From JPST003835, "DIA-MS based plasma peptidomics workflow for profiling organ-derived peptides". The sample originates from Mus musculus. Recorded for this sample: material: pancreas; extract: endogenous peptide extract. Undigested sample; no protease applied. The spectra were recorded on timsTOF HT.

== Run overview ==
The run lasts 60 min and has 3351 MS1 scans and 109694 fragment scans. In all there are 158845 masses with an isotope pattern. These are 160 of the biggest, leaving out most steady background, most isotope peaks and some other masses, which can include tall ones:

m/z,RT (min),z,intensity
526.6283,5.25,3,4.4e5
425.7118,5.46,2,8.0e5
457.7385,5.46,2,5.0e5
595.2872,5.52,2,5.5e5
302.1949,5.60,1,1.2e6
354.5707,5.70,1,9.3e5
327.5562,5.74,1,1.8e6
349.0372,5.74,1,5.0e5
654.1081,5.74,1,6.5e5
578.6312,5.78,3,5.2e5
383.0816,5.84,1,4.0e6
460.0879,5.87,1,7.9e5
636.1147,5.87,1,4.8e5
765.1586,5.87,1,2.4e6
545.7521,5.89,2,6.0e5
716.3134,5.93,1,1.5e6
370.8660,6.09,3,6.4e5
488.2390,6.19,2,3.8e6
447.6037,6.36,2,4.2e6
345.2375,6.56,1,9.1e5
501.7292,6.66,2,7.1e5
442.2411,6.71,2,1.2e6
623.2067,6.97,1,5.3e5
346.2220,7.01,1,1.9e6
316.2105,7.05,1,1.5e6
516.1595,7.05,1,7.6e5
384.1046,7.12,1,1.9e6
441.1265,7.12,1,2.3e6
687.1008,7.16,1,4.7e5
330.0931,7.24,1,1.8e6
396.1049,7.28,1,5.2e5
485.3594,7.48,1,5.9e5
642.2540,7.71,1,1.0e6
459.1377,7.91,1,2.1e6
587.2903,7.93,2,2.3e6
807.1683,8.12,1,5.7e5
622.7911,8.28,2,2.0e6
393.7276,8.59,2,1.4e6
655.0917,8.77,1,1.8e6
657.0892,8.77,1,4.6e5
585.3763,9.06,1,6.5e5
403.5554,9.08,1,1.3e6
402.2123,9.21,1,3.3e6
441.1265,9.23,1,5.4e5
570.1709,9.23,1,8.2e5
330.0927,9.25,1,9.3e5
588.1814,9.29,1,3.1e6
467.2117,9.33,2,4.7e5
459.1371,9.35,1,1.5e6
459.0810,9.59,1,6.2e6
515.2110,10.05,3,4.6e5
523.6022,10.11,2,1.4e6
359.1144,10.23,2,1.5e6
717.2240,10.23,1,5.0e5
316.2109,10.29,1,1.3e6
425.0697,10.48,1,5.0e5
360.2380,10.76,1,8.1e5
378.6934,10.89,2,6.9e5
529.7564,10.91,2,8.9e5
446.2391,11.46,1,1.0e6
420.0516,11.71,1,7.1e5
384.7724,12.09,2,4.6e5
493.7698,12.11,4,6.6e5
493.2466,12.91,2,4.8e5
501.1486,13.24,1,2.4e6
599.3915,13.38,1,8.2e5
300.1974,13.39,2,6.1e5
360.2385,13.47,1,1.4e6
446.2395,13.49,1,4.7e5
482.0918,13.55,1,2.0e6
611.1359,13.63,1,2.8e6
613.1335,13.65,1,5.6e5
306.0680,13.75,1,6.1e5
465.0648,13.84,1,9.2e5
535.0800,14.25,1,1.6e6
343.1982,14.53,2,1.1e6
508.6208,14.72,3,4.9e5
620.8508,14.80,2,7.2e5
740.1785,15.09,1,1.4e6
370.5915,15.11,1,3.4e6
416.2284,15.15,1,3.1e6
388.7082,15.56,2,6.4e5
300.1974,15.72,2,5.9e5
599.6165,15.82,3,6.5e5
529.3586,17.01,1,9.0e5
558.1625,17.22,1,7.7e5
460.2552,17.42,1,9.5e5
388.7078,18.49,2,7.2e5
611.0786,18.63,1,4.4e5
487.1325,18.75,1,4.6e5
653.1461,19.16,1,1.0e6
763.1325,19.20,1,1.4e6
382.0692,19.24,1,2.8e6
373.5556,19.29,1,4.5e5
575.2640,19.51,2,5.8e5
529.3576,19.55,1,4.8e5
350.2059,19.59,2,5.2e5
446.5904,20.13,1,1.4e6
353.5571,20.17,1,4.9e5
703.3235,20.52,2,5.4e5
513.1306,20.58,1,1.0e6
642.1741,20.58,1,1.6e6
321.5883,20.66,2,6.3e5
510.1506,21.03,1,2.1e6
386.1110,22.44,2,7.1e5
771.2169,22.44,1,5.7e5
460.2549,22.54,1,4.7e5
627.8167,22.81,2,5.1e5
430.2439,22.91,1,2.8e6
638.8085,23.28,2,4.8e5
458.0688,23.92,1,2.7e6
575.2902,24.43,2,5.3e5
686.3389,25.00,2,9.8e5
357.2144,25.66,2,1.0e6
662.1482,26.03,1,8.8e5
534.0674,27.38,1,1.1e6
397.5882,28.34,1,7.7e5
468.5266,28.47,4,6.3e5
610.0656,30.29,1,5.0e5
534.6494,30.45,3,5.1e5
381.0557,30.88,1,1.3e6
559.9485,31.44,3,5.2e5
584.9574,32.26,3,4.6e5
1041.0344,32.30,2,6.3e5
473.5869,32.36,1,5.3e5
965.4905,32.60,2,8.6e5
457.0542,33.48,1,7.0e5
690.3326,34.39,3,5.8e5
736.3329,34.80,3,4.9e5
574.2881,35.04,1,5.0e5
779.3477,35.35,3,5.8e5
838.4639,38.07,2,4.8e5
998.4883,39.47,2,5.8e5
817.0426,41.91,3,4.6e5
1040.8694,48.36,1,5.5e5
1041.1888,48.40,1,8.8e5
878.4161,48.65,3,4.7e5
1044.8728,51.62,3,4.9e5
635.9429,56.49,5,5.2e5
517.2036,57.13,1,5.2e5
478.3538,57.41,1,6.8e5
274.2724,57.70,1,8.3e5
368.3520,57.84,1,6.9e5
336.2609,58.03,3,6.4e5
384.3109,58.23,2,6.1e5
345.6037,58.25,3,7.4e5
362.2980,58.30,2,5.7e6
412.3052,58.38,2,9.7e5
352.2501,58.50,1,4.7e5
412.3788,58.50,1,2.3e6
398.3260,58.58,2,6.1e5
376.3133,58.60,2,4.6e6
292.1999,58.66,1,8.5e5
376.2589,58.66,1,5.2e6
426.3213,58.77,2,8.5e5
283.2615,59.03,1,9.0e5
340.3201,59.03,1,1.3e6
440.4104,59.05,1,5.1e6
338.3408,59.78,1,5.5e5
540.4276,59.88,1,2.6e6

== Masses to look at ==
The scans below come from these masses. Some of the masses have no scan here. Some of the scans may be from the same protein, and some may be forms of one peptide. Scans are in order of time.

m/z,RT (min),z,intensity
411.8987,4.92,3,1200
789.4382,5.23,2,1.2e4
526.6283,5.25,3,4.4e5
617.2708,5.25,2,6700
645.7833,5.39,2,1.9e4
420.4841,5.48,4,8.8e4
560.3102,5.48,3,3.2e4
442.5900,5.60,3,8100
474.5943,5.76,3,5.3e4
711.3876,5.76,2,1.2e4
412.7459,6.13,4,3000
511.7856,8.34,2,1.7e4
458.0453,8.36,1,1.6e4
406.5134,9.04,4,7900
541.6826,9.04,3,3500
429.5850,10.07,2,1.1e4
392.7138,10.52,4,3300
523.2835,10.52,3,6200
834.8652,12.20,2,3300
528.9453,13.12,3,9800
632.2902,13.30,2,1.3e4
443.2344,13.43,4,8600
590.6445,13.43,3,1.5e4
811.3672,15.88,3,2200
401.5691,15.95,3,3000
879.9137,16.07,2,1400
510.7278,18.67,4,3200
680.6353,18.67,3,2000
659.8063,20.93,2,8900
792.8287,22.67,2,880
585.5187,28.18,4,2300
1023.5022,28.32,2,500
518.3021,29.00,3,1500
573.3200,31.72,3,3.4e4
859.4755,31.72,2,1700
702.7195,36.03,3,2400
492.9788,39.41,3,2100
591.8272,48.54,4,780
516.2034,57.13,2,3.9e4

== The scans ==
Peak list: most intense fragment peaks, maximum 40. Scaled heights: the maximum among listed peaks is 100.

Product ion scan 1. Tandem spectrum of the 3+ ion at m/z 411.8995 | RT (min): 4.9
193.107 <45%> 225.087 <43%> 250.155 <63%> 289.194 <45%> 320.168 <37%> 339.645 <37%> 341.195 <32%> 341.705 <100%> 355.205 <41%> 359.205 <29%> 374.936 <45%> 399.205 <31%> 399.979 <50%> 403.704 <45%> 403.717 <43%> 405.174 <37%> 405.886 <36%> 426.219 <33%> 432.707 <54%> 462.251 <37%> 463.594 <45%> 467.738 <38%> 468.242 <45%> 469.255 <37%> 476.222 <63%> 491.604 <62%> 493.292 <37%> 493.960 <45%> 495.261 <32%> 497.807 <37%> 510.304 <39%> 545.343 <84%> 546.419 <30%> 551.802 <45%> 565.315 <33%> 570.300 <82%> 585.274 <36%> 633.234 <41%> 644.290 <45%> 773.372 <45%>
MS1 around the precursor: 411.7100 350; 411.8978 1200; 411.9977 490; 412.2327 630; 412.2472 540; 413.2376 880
Match: RPSPGGHERKL
ID confidence: 0.99
Source protein: Nuclear protein 1 (Nupr1, Q9WTK0)
Peaks accounted for:
m/z 341.195: b3
m/z 341.705: y5²⁺
m/z 545.343: y4
m/z 551.802: b10²⁺

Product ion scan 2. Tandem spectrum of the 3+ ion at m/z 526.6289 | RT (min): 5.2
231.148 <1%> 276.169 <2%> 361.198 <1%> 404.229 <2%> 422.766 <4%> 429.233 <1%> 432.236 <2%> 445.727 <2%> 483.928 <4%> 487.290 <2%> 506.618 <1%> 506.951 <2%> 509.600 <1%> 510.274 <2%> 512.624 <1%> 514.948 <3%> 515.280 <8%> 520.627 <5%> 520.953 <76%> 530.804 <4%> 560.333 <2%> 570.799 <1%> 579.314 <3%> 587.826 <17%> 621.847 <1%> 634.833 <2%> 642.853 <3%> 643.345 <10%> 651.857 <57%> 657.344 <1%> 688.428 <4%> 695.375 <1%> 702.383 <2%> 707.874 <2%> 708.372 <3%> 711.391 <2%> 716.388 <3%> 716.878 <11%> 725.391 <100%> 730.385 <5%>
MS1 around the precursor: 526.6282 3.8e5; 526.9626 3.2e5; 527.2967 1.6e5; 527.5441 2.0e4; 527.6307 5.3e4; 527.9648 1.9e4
Match: KFQNSERKKAWR
ID confidence: 0.99
Source protein: Nuclear protein 1 (Nupr1, Q9WTK0)
Peaks accounted for:
m/z 276.169: b2
m/z 361.198: y2
m/z 404.229: b3
m/z 422.766: y6²⁺
m/z 432.236: y3
m/z 445.727: b7²⁺
m/z 483.928: y11³⁺
m/z 487.290: y7²⁺
m/z 520.627: precursor-H2O³⁺
m/z 520.953: precursor-NH3³⁺
m/z 530.804: y8²⁺
m/z 560.333: y4
m/z 579.314: y9-NH3²⁺
m/z 587.826: y9²⁺
m/z 642.853: y10-H2O²⁺
m/z 643.345: y10-NH3²⁺
m/z 651.857: y10²⁺
m/z 688.428: y5
m/z 702.383: b11²⁺
m/z 716.388: y11-H2O²⁺
m/z 716.878: y11-NH3²⁺
m/z 725.391: y11²⁺

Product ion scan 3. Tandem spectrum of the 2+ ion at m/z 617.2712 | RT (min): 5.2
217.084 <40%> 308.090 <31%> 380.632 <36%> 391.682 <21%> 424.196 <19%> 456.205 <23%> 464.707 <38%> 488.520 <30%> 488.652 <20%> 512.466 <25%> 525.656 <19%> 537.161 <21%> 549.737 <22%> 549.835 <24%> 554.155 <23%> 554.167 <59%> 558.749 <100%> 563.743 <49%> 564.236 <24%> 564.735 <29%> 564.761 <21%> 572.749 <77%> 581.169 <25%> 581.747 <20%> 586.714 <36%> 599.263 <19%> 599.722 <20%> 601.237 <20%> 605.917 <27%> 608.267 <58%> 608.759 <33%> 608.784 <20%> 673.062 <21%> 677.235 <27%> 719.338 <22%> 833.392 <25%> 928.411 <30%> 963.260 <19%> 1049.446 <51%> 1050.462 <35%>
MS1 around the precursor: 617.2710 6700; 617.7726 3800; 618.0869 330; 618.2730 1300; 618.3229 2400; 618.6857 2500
Match: SPSENRGAESEA
ID confidence: 0.90
Source protein: DCC-interacting protein 13-beta (Appl2, Q8K3G9)
Peaks accounted for:
m/z 391.682: b8-NH3²⁺
m/z 456.205: b9-NH3²⁺
m/z 464.707: b9²⁺
m/z 563.743: b11-H2O²⁺
m/z 564.236: b11-NH3²⁺
m/z 564.735: b11-NH3²⁺ iso1
m/z 572.749: b11²⁺
m/z 608.267: precursor-H2O²⁺
m/z 608.759: precursor-NH3²⁺
m/z 719.338: y7
m/z 928.411: b9
m/z 1049.446: y10

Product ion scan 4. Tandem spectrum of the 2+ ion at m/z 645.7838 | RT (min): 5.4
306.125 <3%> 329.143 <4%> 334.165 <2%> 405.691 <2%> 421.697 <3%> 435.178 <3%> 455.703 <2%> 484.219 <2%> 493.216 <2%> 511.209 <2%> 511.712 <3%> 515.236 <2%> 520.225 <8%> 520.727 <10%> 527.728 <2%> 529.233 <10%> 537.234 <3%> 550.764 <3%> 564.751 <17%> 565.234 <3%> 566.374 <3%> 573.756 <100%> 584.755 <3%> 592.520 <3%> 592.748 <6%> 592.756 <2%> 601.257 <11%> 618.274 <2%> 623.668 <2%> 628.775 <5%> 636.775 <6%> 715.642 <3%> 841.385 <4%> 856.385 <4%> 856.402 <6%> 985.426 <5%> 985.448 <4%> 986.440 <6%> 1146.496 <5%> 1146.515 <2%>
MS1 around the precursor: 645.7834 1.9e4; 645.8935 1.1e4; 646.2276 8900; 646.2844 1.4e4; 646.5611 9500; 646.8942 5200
Against scan 3, the neutral mass is about 57.03 Da heavier. Shifted by that mass, divided by the ion's charge: scan 3's b9 to 985.426 (b10 here), b9²⁺ to 493.216 (b10²⁺ here), b11²⁺ to 601.257 (b12²⁺ here).
Match: GSPSENRGAESEA
ID confidence: 0.90
Source protein: DCC-interacting protein 13-beta (Appl2, Q8K3G9)
Peaks accounted for:
m/z 306.125: y3
m/z 329.143: b4
m/z 484.219: b10-H2O²⁺
m/z 493.216: b10²⁺
m/z 527.728: b11-H2O²⁺
m/z 564.751: y11-H2O²⁺
m/z 565.234: y11-NH3²⁺
m/z 573.756: y11²⁺
m/z 592.748: b12-NH3²⁺
m/z 601.257: b12²⁺
m/z 636.775: precursor-H2O²⁺
m/z 856.385: b9
m/z 985.426: b10
m/z 1146.496: y11

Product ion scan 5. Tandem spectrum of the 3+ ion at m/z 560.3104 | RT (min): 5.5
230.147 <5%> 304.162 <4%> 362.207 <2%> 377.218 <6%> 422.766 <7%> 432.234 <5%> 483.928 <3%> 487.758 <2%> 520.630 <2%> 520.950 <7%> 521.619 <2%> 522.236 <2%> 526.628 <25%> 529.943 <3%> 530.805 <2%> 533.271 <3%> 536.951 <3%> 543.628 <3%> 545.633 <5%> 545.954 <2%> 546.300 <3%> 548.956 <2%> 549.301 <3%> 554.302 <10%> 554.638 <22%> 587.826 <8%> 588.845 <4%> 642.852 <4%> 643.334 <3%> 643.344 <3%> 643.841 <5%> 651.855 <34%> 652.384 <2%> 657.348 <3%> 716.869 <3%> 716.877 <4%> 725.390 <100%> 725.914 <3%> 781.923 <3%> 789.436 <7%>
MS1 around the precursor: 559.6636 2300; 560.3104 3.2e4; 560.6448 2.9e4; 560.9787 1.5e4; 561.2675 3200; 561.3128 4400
Against scan 2, this peptide measures about 101.04 Da heavier. Shared peaks include scan 2's y3, y6²⁺, y8²⁺, y9²⁺, y10²⁺, y11²⁺ and y11³⁺. Moved by the same mass: that scan's b2 to 377.218 (b3 here).
Match: TKFQNSERKKAWR
ID confidence: 0.99
Source protein: Nuclear protein 1 (Nupr1, Q9WTK0)
Peaks accounted for:
m/z 230.147: b2
m/z 377.218: b3
m/z 422.766: y6²⁺
m/z 432.234: y3
m/z 483.928: y11³⁺
m/z 526.628: y12³⁺
m/z 530.805: y8²⁺
m/z 554.302: precursor-H2O³⁺
m/z 554.638: precursor-NH3³⁺
m/z 587.826: y9²⁺
m/z 642.852: y10-H2O²⁺
m/z 643.344: y10-NH3²⁺
m/z 651.855: y10²⁺
m/z 716.877: y11-NH3²⁺
m/z 725.390: y11²⁺
m/z 789.436: y12²⁺

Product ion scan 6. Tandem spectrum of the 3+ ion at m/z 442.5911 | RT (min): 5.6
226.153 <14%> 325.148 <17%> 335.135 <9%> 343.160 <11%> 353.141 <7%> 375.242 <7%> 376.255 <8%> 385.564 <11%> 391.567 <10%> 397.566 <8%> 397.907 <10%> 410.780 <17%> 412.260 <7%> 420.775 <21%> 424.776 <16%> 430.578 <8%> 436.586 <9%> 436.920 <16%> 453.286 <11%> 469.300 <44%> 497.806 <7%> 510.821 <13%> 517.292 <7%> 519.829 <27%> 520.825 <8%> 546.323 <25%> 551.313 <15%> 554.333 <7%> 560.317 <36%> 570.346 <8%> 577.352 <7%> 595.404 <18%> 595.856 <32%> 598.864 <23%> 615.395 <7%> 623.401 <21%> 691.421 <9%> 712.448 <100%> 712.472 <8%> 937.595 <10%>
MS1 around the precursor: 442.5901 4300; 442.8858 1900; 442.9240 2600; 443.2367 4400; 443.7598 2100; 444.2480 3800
Match: EGTTPKPKRAAVA
ID confidence: 0.99
Source protein: Large ribosomal subunit protein eL37 (Rpl37, Q9D823)
Peaks accounted for:
m/z 226.153: internal PK
m/z 412.260: y8-NH3²⁺
m/z 420.775: y8²⁺
m/z 436.586: precursor-H2O³⁺
m/z 436.920: precursor-NH3³⁺
m/z 469.300: y9²⁺
m/z 510.821: y10-H2O²⁺
m/z 519.829: y10²⁺
m/z 560.317: b11-H2O²⁺
m/z 570.346: y11²⁺
m/z 598.864: y12²⁺
m/z 615.395: y6
m/z 623.401: internal PKRAAV
m/z 712.448: y7
m/z 937.595: y9

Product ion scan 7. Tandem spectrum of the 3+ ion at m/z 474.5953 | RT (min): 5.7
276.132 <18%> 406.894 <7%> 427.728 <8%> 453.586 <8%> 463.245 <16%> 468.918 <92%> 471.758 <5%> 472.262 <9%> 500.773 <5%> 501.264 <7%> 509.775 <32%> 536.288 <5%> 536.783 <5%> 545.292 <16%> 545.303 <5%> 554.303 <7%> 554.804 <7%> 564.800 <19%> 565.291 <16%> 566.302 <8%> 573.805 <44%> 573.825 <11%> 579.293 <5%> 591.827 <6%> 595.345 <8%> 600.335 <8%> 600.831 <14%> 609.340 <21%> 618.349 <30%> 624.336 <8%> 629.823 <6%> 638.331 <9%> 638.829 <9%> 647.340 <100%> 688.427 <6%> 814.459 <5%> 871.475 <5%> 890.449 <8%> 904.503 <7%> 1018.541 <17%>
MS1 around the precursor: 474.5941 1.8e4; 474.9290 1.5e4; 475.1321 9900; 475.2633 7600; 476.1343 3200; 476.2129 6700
Against scan 2, the neutral mass is about 156.10 Da lighter. Moved by the same mass, divided by the ion's charge: scan 2's y3 to 276.132 (y2 here), y10²⁺ to 573.805 (y9²⁺ here), y11²⁺ to 647.340 (y10²⁺ here).
Match: KFQNSERKKAW
ID confidence: 0.99
Source protein: Nuclear protein 1 (Nupr1, Q9WTK0)
Peaks accounted for:
m/z 276.132: y2
m/z 468.918: precursor-NH3³⁺
m/z 500.773: b8-H2O²⁺
m/z 501.264: b8-NH3²⁺
m/z 509.775: b8²⁺
m/z 564.800: y9-H2O²⁺
m/z 565.291: y9-NH3²⁺
m/z 573.805: y9²⁺
m/z 573.825: b9²⁺
m/z 600.335: b10-H2O²⁺
m/z 600.831: b10-NH3²⁺
m/z 609.340: b10²⁺
m/z 638.331: y10-H2O²⁺
m/z 638.829: y10-NH3²⁺
m/z 647.340: y10²⁺
m/z 688.427: y5
m/z 890.449: b7
m/z 904.503: y7
m/z 1018.541: b8

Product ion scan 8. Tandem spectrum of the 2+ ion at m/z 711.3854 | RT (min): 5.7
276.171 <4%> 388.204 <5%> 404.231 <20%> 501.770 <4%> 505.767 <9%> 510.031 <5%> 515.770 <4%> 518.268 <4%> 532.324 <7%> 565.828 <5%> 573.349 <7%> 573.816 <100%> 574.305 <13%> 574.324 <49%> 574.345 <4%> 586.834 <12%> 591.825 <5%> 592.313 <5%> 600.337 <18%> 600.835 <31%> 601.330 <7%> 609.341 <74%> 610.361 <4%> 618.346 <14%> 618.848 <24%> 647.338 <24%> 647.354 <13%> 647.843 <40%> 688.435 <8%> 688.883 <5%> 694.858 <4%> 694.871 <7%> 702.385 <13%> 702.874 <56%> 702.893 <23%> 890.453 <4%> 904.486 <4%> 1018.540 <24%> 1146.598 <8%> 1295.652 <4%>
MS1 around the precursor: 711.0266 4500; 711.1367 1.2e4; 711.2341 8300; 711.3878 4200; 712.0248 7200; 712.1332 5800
Same neutral mass as scan 7, at another charge and at about the same time. The peaks in common include scan 7's b7, b8, b9²⁺, b10²⁺, y5, y7 and y10²⁺.
Match: KFQNSERKKAW
ID confidence: 0.99
Source protein: Nuclear protein 1 (Nupr1, Q9WTK0)
Peaks accounted for:
m/z 276.171: b2
m/z 404.231: b3
m/z 518.268: b4
m/z 532.324: y4
m/z 573.816: b9²⁺
m/z 600.337: b10-H2O²⁺
m/z 600.835: b10-NH3²⁺
m/z 609.341: b10²⁺
m/z 647.338: y10²⁺
m/z 688.435: y5
m/z 702.385: precursor-H2O²⁺
m/z 702.874: precursor-NH3²⁺
m/z 890.453: b7
m/z 904.486: y7
m/z 1018.540: b8
m/z 1146.598: y9

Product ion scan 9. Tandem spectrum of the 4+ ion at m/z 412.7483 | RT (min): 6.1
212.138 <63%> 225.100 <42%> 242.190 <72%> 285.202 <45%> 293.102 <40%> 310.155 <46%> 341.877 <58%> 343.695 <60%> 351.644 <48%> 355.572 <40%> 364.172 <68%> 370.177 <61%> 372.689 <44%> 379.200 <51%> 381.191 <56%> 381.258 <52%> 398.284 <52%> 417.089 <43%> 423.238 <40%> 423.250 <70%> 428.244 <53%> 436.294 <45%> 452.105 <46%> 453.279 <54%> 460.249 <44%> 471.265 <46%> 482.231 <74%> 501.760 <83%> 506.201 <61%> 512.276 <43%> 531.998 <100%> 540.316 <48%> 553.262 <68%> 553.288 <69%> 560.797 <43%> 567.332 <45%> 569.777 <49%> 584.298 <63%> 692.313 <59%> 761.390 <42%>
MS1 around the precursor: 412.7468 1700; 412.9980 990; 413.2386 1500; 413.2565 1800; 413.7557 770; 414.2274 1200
Match: RKLLTKFQNSERK
ID confidence: 0.90
Source protein: Nuclear protein 1 (Nupr1, Q9WTK0)
Peaks accounted for:
m/z 285.202: b2
m/z 372.689: y6-NH3²⁺
m/z 381.258: b3-NH3
m/z 398.284: b3
m/z 560.797: y9-NH3²⁺
m/z 761.390: y6

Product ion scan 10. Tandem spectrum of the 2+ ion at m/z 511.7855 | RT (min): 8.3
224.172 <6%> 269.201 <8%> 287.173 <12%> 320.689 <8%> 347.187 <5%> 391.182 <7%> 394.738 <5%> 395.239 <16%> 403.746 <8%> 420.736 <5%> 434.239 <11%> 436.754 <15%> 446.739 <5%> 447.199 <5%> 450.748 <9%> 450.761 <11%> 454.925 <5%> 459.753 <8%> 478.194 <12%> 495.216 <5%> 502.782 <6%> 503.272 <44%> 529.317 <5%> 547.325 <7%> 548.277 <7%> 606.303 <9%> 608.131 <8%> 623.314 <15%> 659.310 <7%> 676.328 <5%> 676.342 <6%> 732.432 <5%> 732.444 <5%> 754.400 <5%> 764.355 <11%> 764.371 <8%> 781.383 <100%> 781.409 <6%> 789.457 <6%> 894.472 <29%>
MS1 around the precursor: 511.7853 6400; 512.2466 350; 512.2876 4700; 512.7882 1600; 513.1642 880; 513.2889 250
Match: KLSAKFGGQS
ID confidence: 0.99
Source protein: Hsc70-interacting protein (St13, Q99L47)
Peaks accounted for:
m/z 224.172: b2-H2O
m/z 287.173: internal SAK
m/z 395.239: b8²⁺
m/z 434.239: internal SAKF
m/z 450.748: b9-NH3²⁺
m/z 478.194: y5-NH3
m/z 495.216: y5
m/z 502.782: precursor-H2O²⁺
m/z 503.272: precursor-NH3²⁺
m/z 623.314: y6
m/z 676.342: y7-H2O
m/z 732.444: b7
m/z 764.355: y8-NH3
m/z 781.383: y8
m/z 789.457: b8
m/z 894.472: y9

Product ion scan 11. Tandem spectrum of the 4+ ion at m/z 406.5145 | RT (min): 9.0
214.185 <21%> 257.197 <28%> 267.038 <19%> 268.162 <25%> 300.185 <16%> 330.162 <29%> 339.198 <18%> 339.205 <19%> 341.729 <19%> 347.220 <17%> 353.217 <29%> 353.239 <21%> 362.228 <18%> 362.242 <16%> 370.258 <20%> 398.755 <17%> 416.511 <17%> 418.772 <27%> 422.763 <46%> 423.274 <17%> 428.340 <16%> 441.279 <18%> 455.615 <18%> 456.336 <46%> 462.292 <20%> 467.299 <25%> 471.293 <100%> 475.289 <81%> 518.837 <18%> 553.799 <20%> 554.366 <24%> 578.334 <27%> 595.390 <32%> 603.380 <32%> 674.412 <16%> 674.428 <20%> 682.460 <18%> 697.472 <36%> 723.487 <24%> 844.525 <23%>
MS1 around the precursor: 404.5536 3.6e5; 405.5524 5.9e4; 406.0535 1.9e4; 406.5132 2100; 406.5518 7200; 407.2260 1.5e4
Match: KIQAKLPGIAKKKAE
ID confidence: 0.99
Source protein: Reticulon-3 (Rtn3, Q9ES97)
Peaks accounted for:
m/z 257.197: internal KK
m/z 330.162: y3-NH3
m/z 341.729: b6²⁺
m/z 353.217: b3-NH3
m/z 418.772: b8²⁺
m/z 422.763: y8²⁺
m/z 423.274: b4-H2O
m/z 441.279: b4
m/z 462.292: y9-H2O²⁺
m/z 467.299: internal PGIAK
m/z 471.293: y9²⁺
m/z 475.289: y4
m/z 518.837: y10-H2O²⁺
m/z 595.390: internal PGIAKK
m/z 603.380: y5
m/z 674.412: y6
m/z 682.460: b6
m/z 844.525: y8

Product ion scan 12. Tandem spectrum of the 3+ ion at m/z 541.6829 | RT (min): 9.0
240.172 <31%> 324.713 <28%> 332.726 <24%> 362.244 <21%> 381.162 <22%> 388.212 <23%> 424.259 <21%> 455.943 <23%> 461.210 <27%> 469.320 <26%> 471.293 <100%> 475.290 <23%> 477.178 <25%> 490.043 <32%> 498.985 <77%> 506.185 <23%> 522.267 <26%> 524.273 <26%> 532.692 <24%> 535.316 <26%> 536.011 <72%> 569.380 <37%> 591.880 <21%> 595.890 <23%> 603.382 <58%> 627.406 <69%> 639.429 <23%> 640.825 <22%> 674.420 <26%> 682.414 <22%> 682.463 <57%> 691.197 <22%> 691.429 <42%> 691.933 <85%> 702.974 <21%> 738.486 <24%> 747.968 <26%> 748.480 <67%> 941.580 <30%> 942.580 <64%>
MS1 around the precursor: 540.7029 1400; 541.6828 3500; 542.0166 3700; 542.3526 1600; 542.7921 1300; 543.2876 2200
The same neutral mass as scan 11, at another charge and at about the same time. The peaks in common include that scan's b6, y4, y5, y6 and y9²⁺.
Match: KIQAKLPGIAKKKAE
ID confidence: 0.99
Source protein: Reticulon-3 (Rtn3, Q9ES97)
Peaks accounted for:
m/z 332.726: b6-H2O²⁺
m/z 424.259: b4-NH3
m/z 471.293: y9²⁺
m/z 475.290: y4
m/z 498.985: y14³⁺
m/z 536.011: precursor-NH3³⁺
m/z 569.380: b5
m/z 591.880: y11²⁺
m/z 603.382: y5
m/z 627.406: y12²⁺
m/z 674.420: y6
m/z 682.463: b6
m/z 691.429: y13²⁺
m/z 702.974: b13²⁺
m/z 738.486: b14²⁺
m/z 747.968: y14²⁺
m/z 941.580: y9

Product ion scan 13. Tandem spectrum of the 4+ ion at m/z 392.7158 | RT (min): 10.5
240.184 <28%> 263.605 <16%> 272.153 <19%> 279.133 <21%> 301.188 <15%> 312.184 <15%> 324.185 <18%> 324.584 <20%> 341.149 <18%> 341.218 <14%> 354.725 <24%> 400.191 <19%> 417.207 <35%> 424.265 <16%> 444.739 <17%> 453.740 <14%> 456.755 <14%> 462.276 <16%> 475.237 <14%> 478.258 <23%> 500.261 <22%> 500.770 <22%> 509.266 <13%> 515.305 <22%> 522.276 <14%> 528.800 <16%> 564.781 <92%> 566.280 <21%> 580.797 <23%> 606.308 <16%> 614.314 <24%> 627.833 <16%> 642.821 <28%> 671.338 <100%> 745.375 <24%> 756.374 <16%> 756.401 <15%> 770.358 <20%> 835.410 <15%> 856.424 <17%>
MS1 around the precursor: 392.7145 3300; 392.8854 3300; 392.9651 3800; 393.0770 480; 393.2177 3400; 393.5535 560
Match: IIGGVESRPHSRPY
ID confidence: 0.99
Source protein: Mast cell protease 4 (Mcpt4, P21812) (or a close relative)
Peaks accounted for:
m/z 279.133: y2
m/z 341.218: b4
m/z 500.261: y8²⁺
m/z 522.276: y4
m/z 564.781: y9²⁺
m/z 614.314: y10²⁺
m/z 642.821: y11²⁺
m/z 671.338: y12²⁺
m/z 756.374: y6

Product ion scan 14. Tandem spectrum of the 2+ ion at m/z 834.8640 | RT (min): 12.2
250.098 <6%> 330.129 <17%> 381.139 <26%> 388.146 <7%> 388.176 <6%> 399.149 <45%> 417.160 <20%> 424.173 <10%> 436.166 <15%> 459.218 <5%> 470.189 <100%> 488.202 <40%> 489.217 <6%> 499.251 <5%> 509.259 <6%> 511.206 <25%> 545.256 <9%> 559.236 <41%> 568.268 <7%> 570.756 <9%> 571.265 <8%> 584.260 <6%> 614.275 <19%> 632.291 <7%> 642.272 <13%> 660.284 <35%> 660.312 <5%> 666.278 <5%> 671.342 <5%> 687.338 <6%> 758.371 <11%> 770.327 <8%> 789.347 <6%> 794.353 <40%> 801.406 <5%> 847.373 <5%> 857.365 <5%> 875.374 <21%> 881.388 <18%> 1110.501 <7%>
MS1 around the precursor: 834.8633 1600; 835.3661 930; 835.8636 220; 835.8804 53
Match: [Acetyl]-AESSAATQSPSVSSSSSG
ID confidence: 0.99
Source protein: Reticulon-3 (Rtn3, Q9ES97)
Peaks accounted for:
m/z 330.129: b3
m/z 399.149: b4-H2O
m/z 417.160: b4
m/z 424.173: y5
m/z 470.189: b5-H2O
m/z 488.202: b5
m/z 511.206: y6
m/z 545.256: internal PSVSSS
m/z 559.236: b6
m/z 632.291: a7
m/z 642.272: b7-H2O
m/z 660.284: b7
m/z 770.327: b8-H2O
m/z 794.353: y9
m/z 857.365: b9-H2O
m/z 875.374: b9
m/z 881.388: y10
m/z 1110.501: y12

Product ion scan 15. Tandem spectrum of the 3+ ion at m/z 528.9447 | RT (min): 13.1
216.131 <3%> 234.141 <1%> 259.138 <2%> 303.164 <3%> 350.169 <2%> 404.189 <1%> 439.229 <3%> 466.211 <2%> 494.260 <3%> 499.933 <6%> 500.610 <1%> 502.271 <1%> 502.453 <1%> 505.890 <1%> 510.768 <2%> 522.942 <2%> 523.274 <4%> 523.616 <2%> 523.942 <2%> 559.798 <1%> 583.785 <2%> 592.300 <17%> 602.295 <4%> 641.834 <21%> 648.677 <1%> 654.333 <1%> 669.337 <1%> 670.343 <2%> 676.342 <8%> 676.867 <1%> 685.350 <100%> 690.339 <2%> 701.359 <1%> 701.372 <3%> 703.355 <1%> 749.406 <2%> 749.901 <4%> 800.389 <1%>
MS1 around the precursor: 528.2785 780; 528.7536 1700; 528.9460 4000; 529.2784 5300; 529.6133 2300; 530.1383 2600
Match: SKSVYYRVYYTR
ID confidence: 0.99
Source protein: Golgi resident protein GCP60 (Acbd3, Q8BMP6)
Peaks accounted for:
m/z 216.131: b2
m/z 259.138: y2-NH3
m/z 303.164: b3
m/z 350.169: internal SVY
m/z 439.229: y3
m/z 499.933: y11³⁺
m/z 510.768: y7²⁺
m/z 522.942: precursor-H2O³⁺
m/z 523.274: precursor-NH3³⁺
m/z 583.785: y8-NH3²⁺
m/z 592.300: y8²⁺
m/z 602.295: y4
m/z 641.834: y9²⁺
m/z 676.342: y10-H2O²⁺
m/z 685.350: y10²⁺
m/z 701.359: y5
m/z 749.406: y11²⁺
m/z 749.901: y11²⁺ iso1

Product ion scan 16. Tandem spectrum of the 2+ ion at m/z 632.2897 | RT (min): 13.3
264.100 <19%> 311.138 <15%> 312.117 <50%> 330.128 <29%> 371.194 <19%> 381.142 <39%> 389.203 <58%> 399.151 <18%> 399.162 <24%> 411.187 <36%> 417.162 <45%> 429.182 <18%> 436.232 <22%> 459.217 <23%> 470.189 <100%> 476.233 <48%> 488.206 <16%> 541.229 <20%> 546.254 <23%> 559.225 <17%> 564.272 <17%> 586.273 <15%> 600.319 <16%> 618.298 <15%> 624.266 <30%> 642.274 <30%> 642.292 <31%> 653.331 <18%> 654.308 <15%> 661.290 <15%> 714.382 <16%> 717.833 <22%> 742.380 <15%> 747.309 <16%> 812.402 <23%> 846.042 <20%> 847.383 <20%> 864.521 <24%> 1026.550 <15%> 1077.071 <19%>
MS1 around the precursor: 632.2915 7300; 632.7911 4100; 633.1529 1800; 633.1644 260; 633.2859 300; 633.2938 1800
Against scan 14, the neutral mass is about 405.15 Da lighter. The peaks in common include that scan's b3, b4, b5 and b6. Moved by the same mass: scan 14's y9 to 389.203 (y4 here), y10 to 476.233 (y5 here).
Match: [Acetyl]-AESSAATQSPSVS
ID confidence: 0.99
Source protein: Reticulon-3 (Rtn3, Q9ES97)
Peaks accounted for:
m/z 312.117: b3-H2O
m/z 330.128: b3
m/z 371.194: y4-H2O
m/z 389.203: y4
m/z 399.151: b4-H2O
m/z 417.162: b4
m/z 470.189: b5-H2O
m/z 476.233: y5
m/z 488.206: b5
m/z 541.229: b6-H2O
m/z 559.225: b6
m/z 586.273: y6-H2O
m/z 642.274: b7-H2O

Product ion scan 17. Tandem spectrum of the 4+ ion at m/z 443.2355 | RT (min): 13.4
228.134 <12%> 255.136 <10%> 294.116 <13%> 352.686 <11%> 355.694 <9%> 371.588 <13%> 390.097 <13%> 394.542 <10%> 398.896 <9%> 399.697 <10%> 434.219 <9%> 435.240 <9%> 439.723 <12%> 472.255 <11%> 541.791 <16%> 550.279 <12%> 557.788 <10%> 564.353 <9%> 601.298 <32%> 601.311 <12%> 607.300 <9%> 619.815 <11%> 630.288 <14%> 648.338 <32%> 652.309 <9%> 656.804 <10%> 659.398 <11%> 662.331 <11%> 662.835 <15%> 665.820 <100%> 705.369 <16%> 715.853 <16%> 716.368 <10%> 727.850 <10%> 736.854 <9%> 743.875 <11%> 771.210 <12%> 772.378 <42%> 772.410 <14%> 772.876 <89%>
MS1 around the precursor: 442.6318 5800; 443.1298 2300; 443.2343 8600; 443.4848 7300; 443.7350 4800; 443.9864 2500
Relative to scan 13, this peptide measures about 202.08 Da heavier. Shifted by that mass, divided by the ion's charge: that scan's y8²⁺ to 601.298 (y10²⁺ here), y9²⁺ to 665.820 (y11²⁺ here), y11²⁺ to 743.875 (y13²⁺ here), y12²⁺ to 772.378 (y14²⁺ here).
Match: IIGGVESRPHSRPYMA
ID confidence: 0.90
Source protein: Mast cell protease 4 (Mcpt4, P21812) (or a close relative)
Peaks accounted for:
m/z 228.134: internal IGG
m/z 472.255: internal VESR
m/z 557.788: y9²⁺
m/z 601.298: y10²⁺
m/z 656.804: y11-H2O²⁺
m/z 665.820: y11²⁺
m/z 743.875: y13²⁺
m/z 772.378: y14²⁺

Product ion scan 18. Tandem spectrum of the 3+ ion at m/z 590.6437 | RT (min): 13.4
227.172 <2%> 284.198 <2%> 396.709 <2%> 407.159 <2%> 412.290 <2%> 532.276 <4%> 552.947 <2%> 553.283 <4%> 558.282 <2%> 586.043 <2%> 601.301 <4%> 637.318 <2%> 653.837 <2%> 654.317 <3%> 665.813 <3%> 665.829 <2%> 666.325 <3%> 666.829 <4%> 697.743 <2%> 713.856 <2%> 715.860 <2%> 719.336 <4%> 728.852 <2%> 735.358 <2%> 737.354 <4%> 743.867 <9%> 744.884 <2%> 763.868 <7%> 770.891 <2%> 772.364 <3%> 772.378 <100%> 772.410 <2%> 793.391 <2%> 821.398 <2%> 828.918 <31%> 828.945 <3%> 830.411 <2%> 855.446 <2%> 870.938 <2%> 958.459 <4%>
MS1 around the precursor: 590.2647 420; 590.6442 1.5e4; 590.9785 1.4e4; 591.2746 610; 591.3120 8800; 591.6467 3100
Same neutral mass as scan 17, in a different charge state and at about the same time. The peaks in common include scan 17's y10²⁺, y13²⁺ and y14²⁺.
Match: IIGGVESRPHSRPYMA
ID confidence: 0.90
Source protein: Mast cell protease 4 (Mcpt4, P21812) (or a close relative)
Peaks accounted for:
m/z 284.198: b3
m/z 552.947: y15³⁺
m/z 553.283: y15³⁺ iso1
m/z 601.301: y10²⁺
m/z 637.318: y5
m/z 735.358: y13-NH3²⁺
m/z 743.867: y13²⁺
m/z 763.868: y14-NH3²⁺
m/z 772.378: y14²⁺
m/z 828.918: y15²⁺
m/z 958.459: y8

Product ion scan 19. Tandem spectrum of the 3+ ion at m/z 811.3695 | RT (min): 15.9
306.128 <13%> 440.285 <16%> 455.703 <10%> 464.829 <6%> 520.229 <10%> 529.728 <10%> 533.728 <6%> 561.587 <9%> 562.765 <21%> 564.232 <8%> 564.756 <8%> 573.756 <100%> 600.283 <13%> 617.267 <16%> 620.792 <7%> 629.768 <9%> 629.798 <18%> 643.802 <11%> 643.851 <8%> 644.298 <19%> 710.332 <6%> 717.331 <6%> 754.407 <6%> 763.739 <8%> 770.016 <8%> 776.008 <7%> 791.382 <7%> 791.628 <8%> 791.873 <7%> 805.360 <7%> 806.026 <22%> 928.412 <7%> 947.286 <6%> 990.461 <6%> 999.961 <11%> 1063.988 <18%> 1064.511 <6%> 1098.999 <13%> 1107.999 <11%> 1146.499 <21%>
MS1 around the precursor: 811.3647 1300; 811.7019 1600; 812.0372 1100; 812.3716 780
Relative to scan 4, this peptide measures about 1141.53 Da heavier. Recurring here: scan 4's y3, y11 and y11²⁺. Moved by the same mass, divided by the ion's charge: that scan's b10²⁺ to 1063.988 (b21²⁺ here).
Match: VLLNDQADDTGGSPSENRGAESEA
ID confidence: 0.60
Source protein: DCC-interacting protein 13-beta (Appl2, Q8K3G9), if the peptide is right
Peaks accounted for:
m/z 306.128: y3
m/z 440.285: b4
m/z 564.756: y11-H2O²⁺
m/z 573.756: y11²⁺
m/z 617.267: y12²⁺
m/z 754.407: b7
m/z 805.360: precursor-H2O³⁺
m/z 990.461: b20-H2O²⁺
m/z 1063.988: b21²⁺
m/z 1098.999: b22-NH3²⁺
m/z 1146.499: y11

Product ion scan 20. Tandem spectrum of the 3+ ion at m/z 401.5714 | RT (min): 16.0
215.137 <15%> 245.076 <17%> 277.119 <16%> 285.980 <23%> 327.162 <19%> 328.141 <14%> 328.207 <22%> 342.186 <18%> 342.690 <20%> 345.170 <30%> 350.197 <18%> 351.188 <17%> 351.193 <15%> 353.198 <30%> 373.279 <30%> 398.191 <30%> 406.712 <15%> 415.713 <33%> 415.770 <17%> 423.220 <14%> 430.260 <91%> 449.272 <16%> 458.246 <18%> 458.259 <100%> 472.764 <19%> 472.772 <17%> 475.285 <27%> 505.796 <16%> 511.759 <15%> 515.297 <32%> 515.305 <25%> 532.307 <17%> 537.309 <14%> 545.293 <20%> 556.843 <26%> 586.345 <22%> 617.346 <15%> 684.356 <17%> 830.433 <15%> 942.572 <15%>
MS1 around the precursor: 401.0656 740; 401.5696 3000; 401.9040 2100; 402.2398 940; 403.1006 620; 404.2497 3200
Match: MRGLKDELLK
ID confidence: 0.90
Source protein: Switch-associated protein 70 (Swap70, Q6A028)
Peaks accounted for:
m/z 327.162: b3-H2O
m/z 328.141: b3-NH3
m/z 342.186: b6-H2O²⁺
m/z 345.170: b3
m/z 351.193: b6²⁺
m/z 373.279: y3
m/z 406.712: b7-H2O²⁺
m/z 415.713: b7²⁺
m/z 430.260: a4
m/z 449.272: y8-H2O²⁺
m/z 458.259: b4
m/z 586.345: b5
m/z 617.346: y5
m/z 684.356: b6-NH3
m/z 830.433: b7

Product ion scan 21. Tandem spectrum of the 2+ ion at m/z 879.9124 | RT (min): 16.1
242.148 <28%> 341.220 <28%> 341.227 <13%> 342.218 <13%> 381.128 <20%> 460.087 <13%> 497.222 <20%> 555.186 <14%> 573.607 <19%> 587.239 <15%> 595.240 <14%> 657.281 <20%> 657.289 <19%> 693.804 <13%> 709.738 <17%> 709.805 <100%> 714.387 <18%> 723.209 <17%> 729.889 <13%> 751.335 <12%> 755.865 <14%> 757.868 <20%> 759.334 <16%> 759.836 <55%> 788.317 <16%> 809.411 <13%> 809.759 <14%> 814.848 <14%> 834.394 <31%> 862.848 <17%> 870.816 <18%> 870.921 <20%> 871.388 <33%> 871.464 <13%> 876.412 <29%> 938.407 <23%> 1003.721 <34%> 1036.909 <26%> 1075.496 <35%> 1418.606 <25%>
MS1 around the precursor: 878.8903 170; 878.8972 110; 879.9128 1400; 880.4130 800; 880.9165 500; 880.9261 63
Match: IQVPQDEDARTDAVDS
ID confidence: 0.60
Source protein: Staphylococcal nuclease domain-containing protein 1 (Snd1, Q78PY7), if the peptide is right
Peaks accounted for:
m/z 242.148: b2
m/z 341.220: b3
m/z 709.805: y13²⁺
m/z 759.334: y14²⁺
m/z 814.848: y15-NH3²⁺
m/z 834.394: y8
m/z 870.921: precursor-H2O²⁺
m/z 871.388: precursor-NH3²⁺
m/z 1418.606: y13

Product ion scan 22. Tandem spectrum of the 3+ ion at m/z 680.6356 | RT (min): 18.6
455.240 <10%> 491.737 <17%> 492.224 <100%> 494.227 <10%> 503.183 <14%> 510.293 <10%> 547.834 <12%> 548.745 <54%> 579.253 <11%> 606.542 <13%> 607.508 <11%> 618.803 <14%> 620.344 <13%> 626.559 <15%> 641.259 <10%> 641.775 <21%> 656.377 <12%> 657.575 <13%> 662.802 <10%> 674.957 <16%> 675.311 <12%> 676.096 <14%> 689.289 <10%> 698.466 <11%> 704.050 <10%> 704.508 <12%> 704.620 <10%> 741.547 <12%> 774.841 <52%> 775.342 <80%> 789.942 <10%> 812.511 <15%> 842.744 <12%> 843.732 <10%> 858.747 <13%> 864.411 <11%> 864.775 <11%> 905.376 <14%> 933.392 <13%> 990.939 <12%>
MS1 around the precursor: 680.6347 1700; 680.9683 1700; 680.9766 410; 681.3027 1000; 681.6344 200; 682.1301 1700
Match: RYGDFRADDADEFGYSR
ID confidence: 0.90
Source protein: Staphylococcal nuclease domain-containing protein 1 (Snd1, Q78PY7)
Peaks accounted for:
m/z 492.224: b4
m/z 548.745: b9²⁺
m/z 641.775: b11²⁺
m/z 674.957: precursor-NH3³⁺
m/z 774.841: y13²⁺
m/z 775.342: y13²⁺ iso1
m/z 933.392: b16²⁺

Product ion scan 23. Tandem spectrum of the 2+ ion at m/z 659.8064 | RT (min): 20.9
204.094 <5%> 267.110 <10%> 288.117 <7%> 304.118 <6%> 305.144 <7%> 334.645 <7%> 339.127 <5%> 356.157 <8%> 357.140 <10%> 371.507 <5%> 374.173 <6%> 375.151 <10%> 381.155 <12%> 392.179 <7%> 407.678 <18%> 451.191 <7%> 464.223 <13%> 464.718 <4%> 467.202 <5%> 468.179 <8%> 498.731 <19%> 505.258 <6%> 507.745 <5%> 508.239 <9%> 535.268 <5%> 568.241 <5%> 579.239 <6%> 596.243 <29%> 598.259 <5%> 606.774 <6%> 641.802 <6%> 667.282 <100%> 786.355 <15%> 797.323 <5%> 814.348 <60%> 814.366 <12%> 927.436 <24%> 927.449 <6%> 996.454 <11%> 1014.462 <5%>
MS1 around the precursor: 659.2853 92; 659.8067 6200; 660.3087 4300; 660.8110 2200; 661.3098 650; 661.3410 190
Match: [Acetyl]-SHNSQAFLSTNA
ID confidence: 0.99
Source protein: Interferon-induced transmembrane protein 2 (Ifitm2, Q99J93)
Peaks accounted for:
m/z 204.094: y2
m/z 267.110: b2
m/z 288.117: y3-NH3
m/z 305.144: y3
m/z 374.173: y4-H2O
m/z 375.151: y4-NH3
m/z 381.155: b3
m/z 392.179: y4
m/z 407.678: b7²⁺
m/z 464.223: b8²⁺
m/z 467.202: internal HNSQ
m/z 468.179: b4
m/z 498.731: b9-H2O²⁺
m/z 505.258: y5
m/z 507.745: b9²⁺
m/z 596.243: b5
m/z 606.774: b11-NH3²⁺
m/z 667.282: b6
m/z 786.355: a7
m/z 797.323: b7-NH3
m/z 814.348: b7
m/z 927.436: b8
m/z 996.454: b9-H2O
m/z 1014.462: b9

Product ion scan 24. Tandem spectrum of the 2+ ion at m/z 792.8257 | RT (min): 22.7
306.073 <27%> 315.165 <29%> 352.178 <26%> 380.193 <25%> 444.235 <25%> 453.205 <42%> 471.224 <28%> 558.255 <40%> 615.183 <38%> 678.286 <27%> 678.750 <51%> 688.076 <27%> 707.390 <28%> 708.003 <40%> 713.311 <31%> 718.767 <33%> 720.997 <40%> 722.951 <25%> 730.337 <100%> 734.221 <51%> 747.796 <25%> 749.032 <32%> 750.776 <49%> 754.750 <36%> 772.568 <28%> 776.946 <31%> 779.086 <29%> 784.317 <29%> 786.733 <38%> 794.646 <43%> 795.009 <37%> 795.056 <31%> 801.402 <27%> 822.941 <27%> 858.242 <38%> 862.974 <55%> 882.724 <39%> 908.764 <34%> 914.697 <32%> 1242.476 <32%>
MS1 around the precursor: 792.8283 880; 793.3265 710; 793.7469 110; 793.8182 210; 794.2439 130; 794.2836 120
Match: none found

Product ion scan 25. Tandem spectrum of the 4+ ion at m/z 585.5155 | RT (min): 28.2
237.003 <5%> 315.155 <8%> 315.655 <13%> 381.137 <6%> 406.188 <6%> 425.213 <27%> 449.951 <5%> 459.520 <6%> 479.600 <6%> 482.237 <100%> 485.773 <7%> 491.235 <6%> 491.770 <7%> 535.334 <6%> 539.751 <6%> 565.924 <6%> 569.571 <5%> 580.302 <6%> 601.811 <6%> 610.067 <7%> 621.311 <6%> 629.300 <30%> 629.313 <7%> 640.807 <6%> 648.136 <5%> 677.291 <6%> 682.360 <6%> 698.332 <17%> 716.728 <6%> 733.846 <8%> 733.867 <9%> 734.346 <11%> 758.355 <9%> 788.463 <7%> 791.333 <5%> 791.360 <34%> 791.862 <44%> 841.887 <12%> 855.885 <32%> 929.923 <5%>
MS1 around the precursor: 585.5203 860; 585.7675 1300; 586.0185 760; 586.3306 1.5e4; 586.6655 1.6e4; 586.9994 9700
Match: LWRYGDFRADDADEFGYSR
ID confidence: 0.90
Source protein: Staphylococcal nuclease domain-containing protein 1 (Snd1, Q78PY7)
Peaks accounted for:
m/z 315.155: y5²⁺
m/z 425.213: y3
m/z 482.237: y4
m/z 629.300: y5
m/z 640.807: b10²⁺
m/z 698.332: b11²⁺
m/z 733.846: b12²⁺
m/z 734.346: b12²⁺ iso1
m/z 758.355: y6
m/z 791.360: b13²⁺
m/z 791.862: b13²⁺ iso1
m/z 855.885: b14²⁺

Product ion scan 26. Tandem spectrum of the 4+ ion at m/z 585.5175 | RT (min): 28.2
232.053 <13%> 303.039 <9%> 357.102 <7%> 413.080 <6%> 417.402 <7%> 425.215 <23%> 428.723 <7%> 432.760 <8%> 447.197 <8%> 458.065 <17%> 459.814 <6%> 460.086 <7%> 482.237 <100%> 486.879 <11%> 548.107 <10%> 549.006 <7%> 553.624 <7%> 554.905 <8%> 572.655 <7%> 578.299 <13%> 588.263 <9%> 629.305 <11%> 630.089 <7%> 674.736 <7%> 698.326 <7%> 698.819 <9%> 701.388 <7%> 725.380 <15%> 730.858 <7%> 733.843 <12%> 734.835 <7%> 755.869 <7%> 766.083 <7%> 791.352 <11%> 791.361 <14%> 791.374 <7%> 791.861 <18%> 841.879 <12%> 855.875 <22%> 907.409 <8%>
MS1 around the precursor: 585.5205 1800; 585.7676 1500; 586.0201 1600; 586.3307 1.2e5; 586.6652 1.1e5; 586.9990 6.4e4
The same precursor as scan 25 and at about the same time. Shared peaks include scan 25's b11²⁺, b12²⁺, b13²⁺, b14²⁺, y3, y4 and y5.
Match: LWRYGDFRADDADEFGYSR
ID confidence: 0.90
Source protein: Staphylococcal nuclease domain-containing protein 1 (Snd1, Q78PY7)
Peaks accounted for:
m/z 425.215: y3
m/z 482.237: y4
m/z 629.305: y5
m/z 698.326: b11²⁺
m/z 733.843: b12²⁺
m/z 791.361: b13²⁺
m/z 791.861: b13²⁺ iso1
m/z 855.875: b14²⁺

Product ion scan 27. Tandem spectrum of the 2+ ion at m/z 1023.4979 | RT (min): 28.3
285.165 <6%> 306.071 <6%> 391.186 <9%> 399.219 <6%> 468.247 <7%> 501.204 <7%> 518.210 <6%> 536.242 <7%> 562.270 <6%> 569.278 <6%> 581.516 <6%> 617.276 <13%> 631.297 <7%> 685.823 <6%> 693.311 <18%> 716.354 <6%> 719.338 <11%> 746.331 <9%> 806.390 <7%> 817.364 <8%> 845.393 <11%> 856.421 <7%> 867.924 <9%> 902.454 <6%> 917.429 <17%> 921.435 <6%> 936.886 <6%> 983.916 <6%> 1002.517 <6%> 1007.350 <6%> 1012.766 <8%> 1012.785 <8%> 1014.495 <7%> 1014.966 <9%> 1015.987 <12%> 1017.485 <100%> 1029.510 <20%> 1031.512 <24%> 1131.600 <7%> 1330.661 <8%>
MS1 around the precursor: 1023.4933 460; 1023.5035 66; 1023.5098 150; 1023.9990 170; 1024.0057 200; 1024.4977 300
Match: VADISTEEALPNLSNTEKD
ID confidence: 0.90
Source protein: Interferon, alpha-inducible protein 27 (Ifi27, Q8C6G0)
Peaks accounted for:
m/z 391.186: y3
m/z 399.219: b4
m/z 468.247: b5-H2O
m/z 693.311: y6
m/z 716.354: b7
m/z 806.390: y7
m/z 845.393: b8
m/z 1014.495: precursor-H2O²⁺
m/z 1014.966: precursor-NH3²⁺
m/z 1017.485: y9
m/z 1029.510: b10
m/z 1330.661: y12

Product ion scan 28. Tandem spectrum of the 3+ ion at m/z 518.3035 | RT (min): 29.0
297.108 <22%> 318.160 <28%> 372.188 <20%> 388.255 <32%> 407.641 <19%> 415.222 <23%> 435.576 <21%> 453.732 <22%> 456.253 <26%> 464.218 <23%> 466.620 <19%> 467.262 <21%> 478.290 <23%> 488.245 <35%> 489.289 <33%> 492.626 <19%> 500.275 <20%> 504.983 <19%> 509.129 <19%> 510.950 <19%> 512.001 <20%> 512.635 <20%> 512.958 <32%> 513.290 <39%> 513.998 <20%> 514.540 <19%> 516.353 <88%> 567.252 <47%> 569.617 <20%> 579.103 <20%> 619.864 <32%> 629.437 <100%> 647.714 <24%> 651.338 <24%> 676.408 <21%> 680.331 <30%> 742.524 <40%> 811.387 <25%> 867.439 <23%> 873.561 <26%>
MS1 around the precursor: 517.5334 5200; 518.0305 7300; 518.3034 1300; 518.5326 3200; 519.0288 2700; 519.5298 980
Match: SNLHDIMLLKLQK
ID confidence: 0.99
Source protein: Mast cell protease 4 (Mcpt4, P21812)
Peaks accounted for:
m/z 388.255: y3
m/z 453.732: b8-H2O²⁺
m/z 489.289: y12³⁺
m/z 512.635: precursor-NH3³⁺
m/z 516.353: y4
m/z 567.252: b5
m/z 619.864: y10²⁺
m/z 629.437: y5
m/z 676.408: y11²⁺
m/z 680.331: b6
m/z 742.524: y6
m/z 811.387: b7
m/z 873.561: y7

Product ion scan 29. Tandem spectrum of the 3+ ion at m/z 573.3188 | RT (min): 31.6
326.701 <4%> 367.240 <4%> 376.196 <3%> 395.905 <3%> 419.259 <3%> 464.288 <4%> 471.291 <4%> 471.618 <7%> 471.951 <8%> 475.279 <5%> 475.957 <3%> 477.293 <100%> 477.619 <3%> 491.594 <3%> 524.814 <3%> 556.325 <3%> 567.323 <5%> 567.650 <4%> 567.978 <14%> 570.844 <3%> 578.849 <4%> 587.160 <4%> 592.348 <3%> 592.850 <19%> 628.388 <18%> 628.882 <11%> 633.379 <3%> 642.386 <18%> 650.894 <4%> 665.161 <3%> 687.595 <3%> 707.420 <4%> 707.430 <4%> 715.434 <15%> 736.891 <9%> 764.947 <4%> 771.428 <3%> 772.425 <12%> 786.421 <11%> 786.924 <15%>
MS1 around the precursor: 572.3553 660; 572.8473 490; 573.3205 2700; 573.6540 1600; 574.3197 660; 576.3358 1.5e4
Match: [Acetyl]-MDPRKVSELRAFVK
ID confidence: 0.99
Source protein: Hsc70-interacting protein (St13, Q99L47)
Peaks accounted for:
m/z 367.240: y6²⁺
m/z 376.196: b6-H2O²⁺
m/z 464.288: y4
m/z 475.279: y8²⁺
m/z 477.293: y12³⁺
m/z 524.814: y9²⁺
m/z 567.323: precursor-H2O³⁺
m/z 567.650: precursor-NH3³⁺
m/z 715.434: y12²⁺
m/z 736.891: b12²⁺
m/z 786.421: b13²⁺
m/z 786.924: b13²⁺ iso1

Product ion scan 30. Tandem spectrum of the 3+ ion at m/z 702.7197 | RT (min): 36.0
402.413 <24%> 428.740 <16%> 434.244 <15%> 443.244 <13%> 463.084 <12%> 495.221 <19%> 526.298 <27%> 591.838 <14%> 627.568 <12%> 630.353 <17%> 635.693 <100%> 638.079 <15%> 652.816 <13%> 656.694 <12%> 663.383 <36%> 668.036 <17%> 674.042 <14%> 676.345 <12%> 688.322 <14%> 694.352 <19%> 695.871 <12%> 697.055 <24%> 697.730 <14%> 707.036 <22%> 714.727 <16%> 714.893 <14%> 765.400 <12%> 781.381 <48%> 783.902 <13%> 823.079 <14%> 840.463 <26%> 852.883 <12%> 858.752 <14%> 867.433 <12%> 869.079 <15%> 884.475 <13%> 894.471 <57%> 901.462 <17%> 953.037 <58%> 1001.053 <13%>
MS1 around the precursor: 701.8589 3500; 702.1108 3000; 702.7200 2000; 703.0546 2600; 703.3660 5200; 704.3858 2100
Against scan 10, the neutral mass is about 1083.58 Da heavier. Recurring here: scan 10's y5, y8 and y9.
Match: SNPKVMNLISKLSAKFGGQS
ID confidence: 0.90
Source protein: Hsc70-interacting protein (St13, Q99L47)
Peaks accounted for:
m/z 434.244: internal SAKF
m/z 495.221: y5
m/z 526.298: b5
m/z 635.693: y18³⁺
m/z 663.383: b12²⁺
m/z 676.345: y7-H2O
m/z 694.352: y7
m/z 781.381: y8
m/z 840.463: y16²⁺
m/z 867.433: b8-NH3
m/z 884.475: b8
m/z 894.471: y9
m/z 953.037: y18²⁺
m/z 1001.053: b19²⁺

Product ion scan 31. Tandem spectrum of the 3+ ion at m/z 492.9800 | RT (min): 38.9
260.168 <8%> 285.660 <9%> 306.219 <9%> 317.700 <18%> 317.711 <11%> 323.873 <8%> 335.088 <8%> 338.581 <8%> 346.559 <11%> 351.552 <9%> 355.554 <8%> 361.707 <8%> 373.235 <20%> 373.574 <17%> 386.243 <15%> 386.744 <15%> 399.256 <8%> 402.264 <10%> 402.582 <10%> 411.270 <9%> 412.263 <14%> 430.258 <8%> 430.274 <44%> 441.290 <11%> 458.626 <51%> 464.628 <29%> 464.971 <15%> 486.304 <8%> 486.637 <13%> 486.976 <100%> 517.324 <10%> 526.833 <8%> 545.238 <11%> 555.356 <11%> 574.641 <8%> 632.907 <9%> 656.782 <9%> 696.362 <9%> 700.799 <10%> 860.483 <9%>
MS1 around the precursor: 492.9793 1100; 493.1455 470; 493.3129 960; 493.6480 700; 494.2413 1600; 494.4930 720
Match: LKNKAGKGVRHRI
ID confidence: 0.85
Source protein: TPR and ankyrin repeat-containing protein 1 (Trank1, Q8BV79)
Peaks accounted for:
m/z 399.256: b8²⁺
m/z 441.290: internal KGVR
m/z 486.976: precursor-H2O³⁺
m/z 526.833: b10²⁺
m/z 555.356: b5

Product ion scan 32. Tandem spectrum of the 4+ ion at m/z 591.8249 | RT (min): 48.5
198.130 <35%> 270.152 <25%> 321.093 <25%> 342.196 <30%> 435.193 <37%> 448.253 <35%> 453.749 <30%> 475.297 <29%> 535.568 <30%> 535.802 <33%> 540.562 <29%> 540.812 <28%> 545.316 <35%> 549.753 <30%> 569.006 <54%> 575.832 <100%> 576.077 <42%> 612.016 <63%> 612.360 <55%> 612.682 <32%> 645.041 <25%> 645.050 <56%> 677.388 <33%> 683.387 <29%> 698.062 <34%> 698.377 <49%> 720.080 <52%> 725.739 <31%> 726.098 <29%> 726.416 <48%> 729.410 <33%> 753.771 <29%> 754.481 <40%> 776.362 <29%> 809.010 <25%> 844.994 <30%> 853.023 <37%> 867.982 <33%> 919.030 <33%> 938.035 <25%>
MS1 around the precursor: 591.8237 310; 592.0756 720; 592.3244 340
Match: [Acetyl]-M[Oxidation]ELVEVLKRGVQQVTGHGGLR
ID confidence: 0.50
Source protein: NADH dehydrogenase [ubiquinone] 1 alpha subcomplex subunit 12 (Ndufa12, Q7TMF3), if the peptide is right
Peaks accounted for:
m/z 270.152: y5²⁺
m/z 453.749: y9-H2O²⁺
m/z 569.006: y16³⁺
m/z 612.016: y17³⁺
m/z 645.041: y18³⁺
m/z 725.739: y20³⁺

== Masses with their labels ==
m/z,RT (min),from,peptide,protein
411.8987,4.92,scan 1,RPSPGGHERKL,Nupr1
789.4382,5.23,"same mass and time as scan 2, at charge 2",KFQNSERKKAWR,Nupr1
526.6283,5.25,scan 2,KFQNSERKKAWR,Nupr1
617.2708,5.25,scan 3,SPSENRGAESEA,Appl2
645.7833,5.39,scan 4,GSPSENRGAESEA,Appl2
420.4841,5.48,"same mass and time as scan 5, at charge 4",TKFQNSERKKAWR,Nupr1
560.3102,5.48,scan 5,TKFQNSERKKAWR,Nupr1
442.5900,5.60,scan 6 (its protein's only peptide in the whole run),EGTTPKPKRAAVA,Rpl37 (rests on one peptide)
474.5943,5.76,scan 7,KFQNSERKKAW,Nupr1
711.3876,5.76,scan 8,KFQNSERKKAW,Nupr1
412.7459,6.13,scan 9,RKLLTKFQNSERK,Nupr1
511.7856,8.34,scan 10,KLSAKFGGQS,St13
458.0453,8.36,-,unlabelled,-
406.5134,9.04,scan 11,KIQAKLPGIAKKKAE,Rtn3
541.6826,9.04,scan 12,KIQAKLPGIAKKKAE,Rtn3
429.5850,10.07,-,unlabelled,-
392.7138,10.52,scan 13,IIGGVESRPHSRPY,Mcpt4 (or a close relative)
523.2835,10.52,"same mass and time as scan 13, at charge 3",IIGGVESRPHSRPY,Mcpt4 (or a close relative)
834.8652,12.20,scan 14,[Acetyl]-AESSAATQSPSVSSSSSG,Rtn3
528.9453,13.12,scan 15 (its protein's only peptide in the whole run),SKSVYYRVYYTR,Acbd3 (rests on one peptide)
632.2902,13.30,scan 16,[Acetyl]-AESSAATQSPSVS,Rtn3
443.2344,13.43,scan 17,IIGGVESRPHSRPYMA,Mcpt4 (or a close relative)
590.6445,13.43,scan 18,IIGGVESRPHSRPYMA,Mcpt4 (or a close relative)
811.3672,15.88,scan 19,VLLNDQADDTGGSPSENRGAESEA (uncertain),"Appl2, if the peptide is right"
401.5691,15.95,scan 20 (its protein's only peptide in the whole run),MRGLKDELLK,Swap70 (rests on one peptide)
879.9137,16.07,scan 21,IQVPQDEDARTDAVDS (uncertain),"Snd1, if the peptide is right"
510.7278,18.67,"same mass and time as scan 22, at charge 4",RYGDFRADDADEFGYSR,Snd1
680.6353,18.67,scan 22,RYGDFRADDADEFGYSR,Snd1
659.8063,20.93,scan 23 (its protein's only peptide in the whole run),[Acetyl]-SHNSQAFLSTNA,Ifitm2 (rests on one peptide)
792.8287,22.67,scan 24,unlabelled,-
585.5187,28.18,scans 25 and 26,LWRYGDFRADDADEFGYSR,Snd1
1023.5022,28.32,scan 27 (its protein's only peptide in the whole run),VADISTEEALPNLSNTEKD,Ifi27 (rests on one peptide)
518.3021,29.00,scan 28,SNLHDIMLLKLQK,Mcpt4
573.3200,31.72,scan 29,[Acetyl]-MDPRKVSELRAFVK,St13
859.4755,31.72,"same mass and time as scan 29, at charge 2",[Acetyl]-MDPRKVSELRAFVK,St13
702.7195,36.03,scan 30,SNPKVMNLISKLSAKFGGQS,St13
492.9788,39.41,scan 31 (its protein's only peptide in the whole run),LKNKAGKGVRHRI,Trank1 (rests on one peptide)
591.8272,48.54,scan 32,[Acetyl]-M[Oxidation]ELVEVLKRGVQQVTGHGGLR (only a guess),"Ndufa12, if the peptide is right"
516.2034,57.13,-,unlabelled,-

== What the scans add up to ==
- Scans 1, 2, 5, 7, 8 and 9: 5 peptides of Nuclear protein 1 (Nupr1, Q9WTK0). These scans cover residues 56-80 of its 80 residues.
- Scans 3 and 4: 2 peptides of DCC-interacting protein 13-beta (Appl2, Q8K3G9). These scans cover residues 650-662 of its 662 residues. Scan 19 may belong here too.
- Scans 10, 29 and 30: 3 peptides of Hsc70-interacting protein (St13, Q99L47). These scans cover residues 1-14 and 352-371 of its 371 residues.
- Scans 11, 12, 14 and 16: 3 peptides of Reticulon-3 (Rtn3, Q9ES97). These scans cover residues 2-19 and 950-964 of its 964 residues.
- Scans 13, 17, 18 and 28: 3 peptides of Mast cell protease 4 (Mcpt4, P21812). These scans cover residues 21-36 and 105-117 of its 246 residues. 2 of the peptides could also come from a close relative.
- Scans 22, 25 and 26: 2 peptides of Staphylococcal nuclease domain-containing protein 1 (Snd1, Q78PY7). These scans cover residues 892-910 of its 910 residues. Scan 21 may belong here too.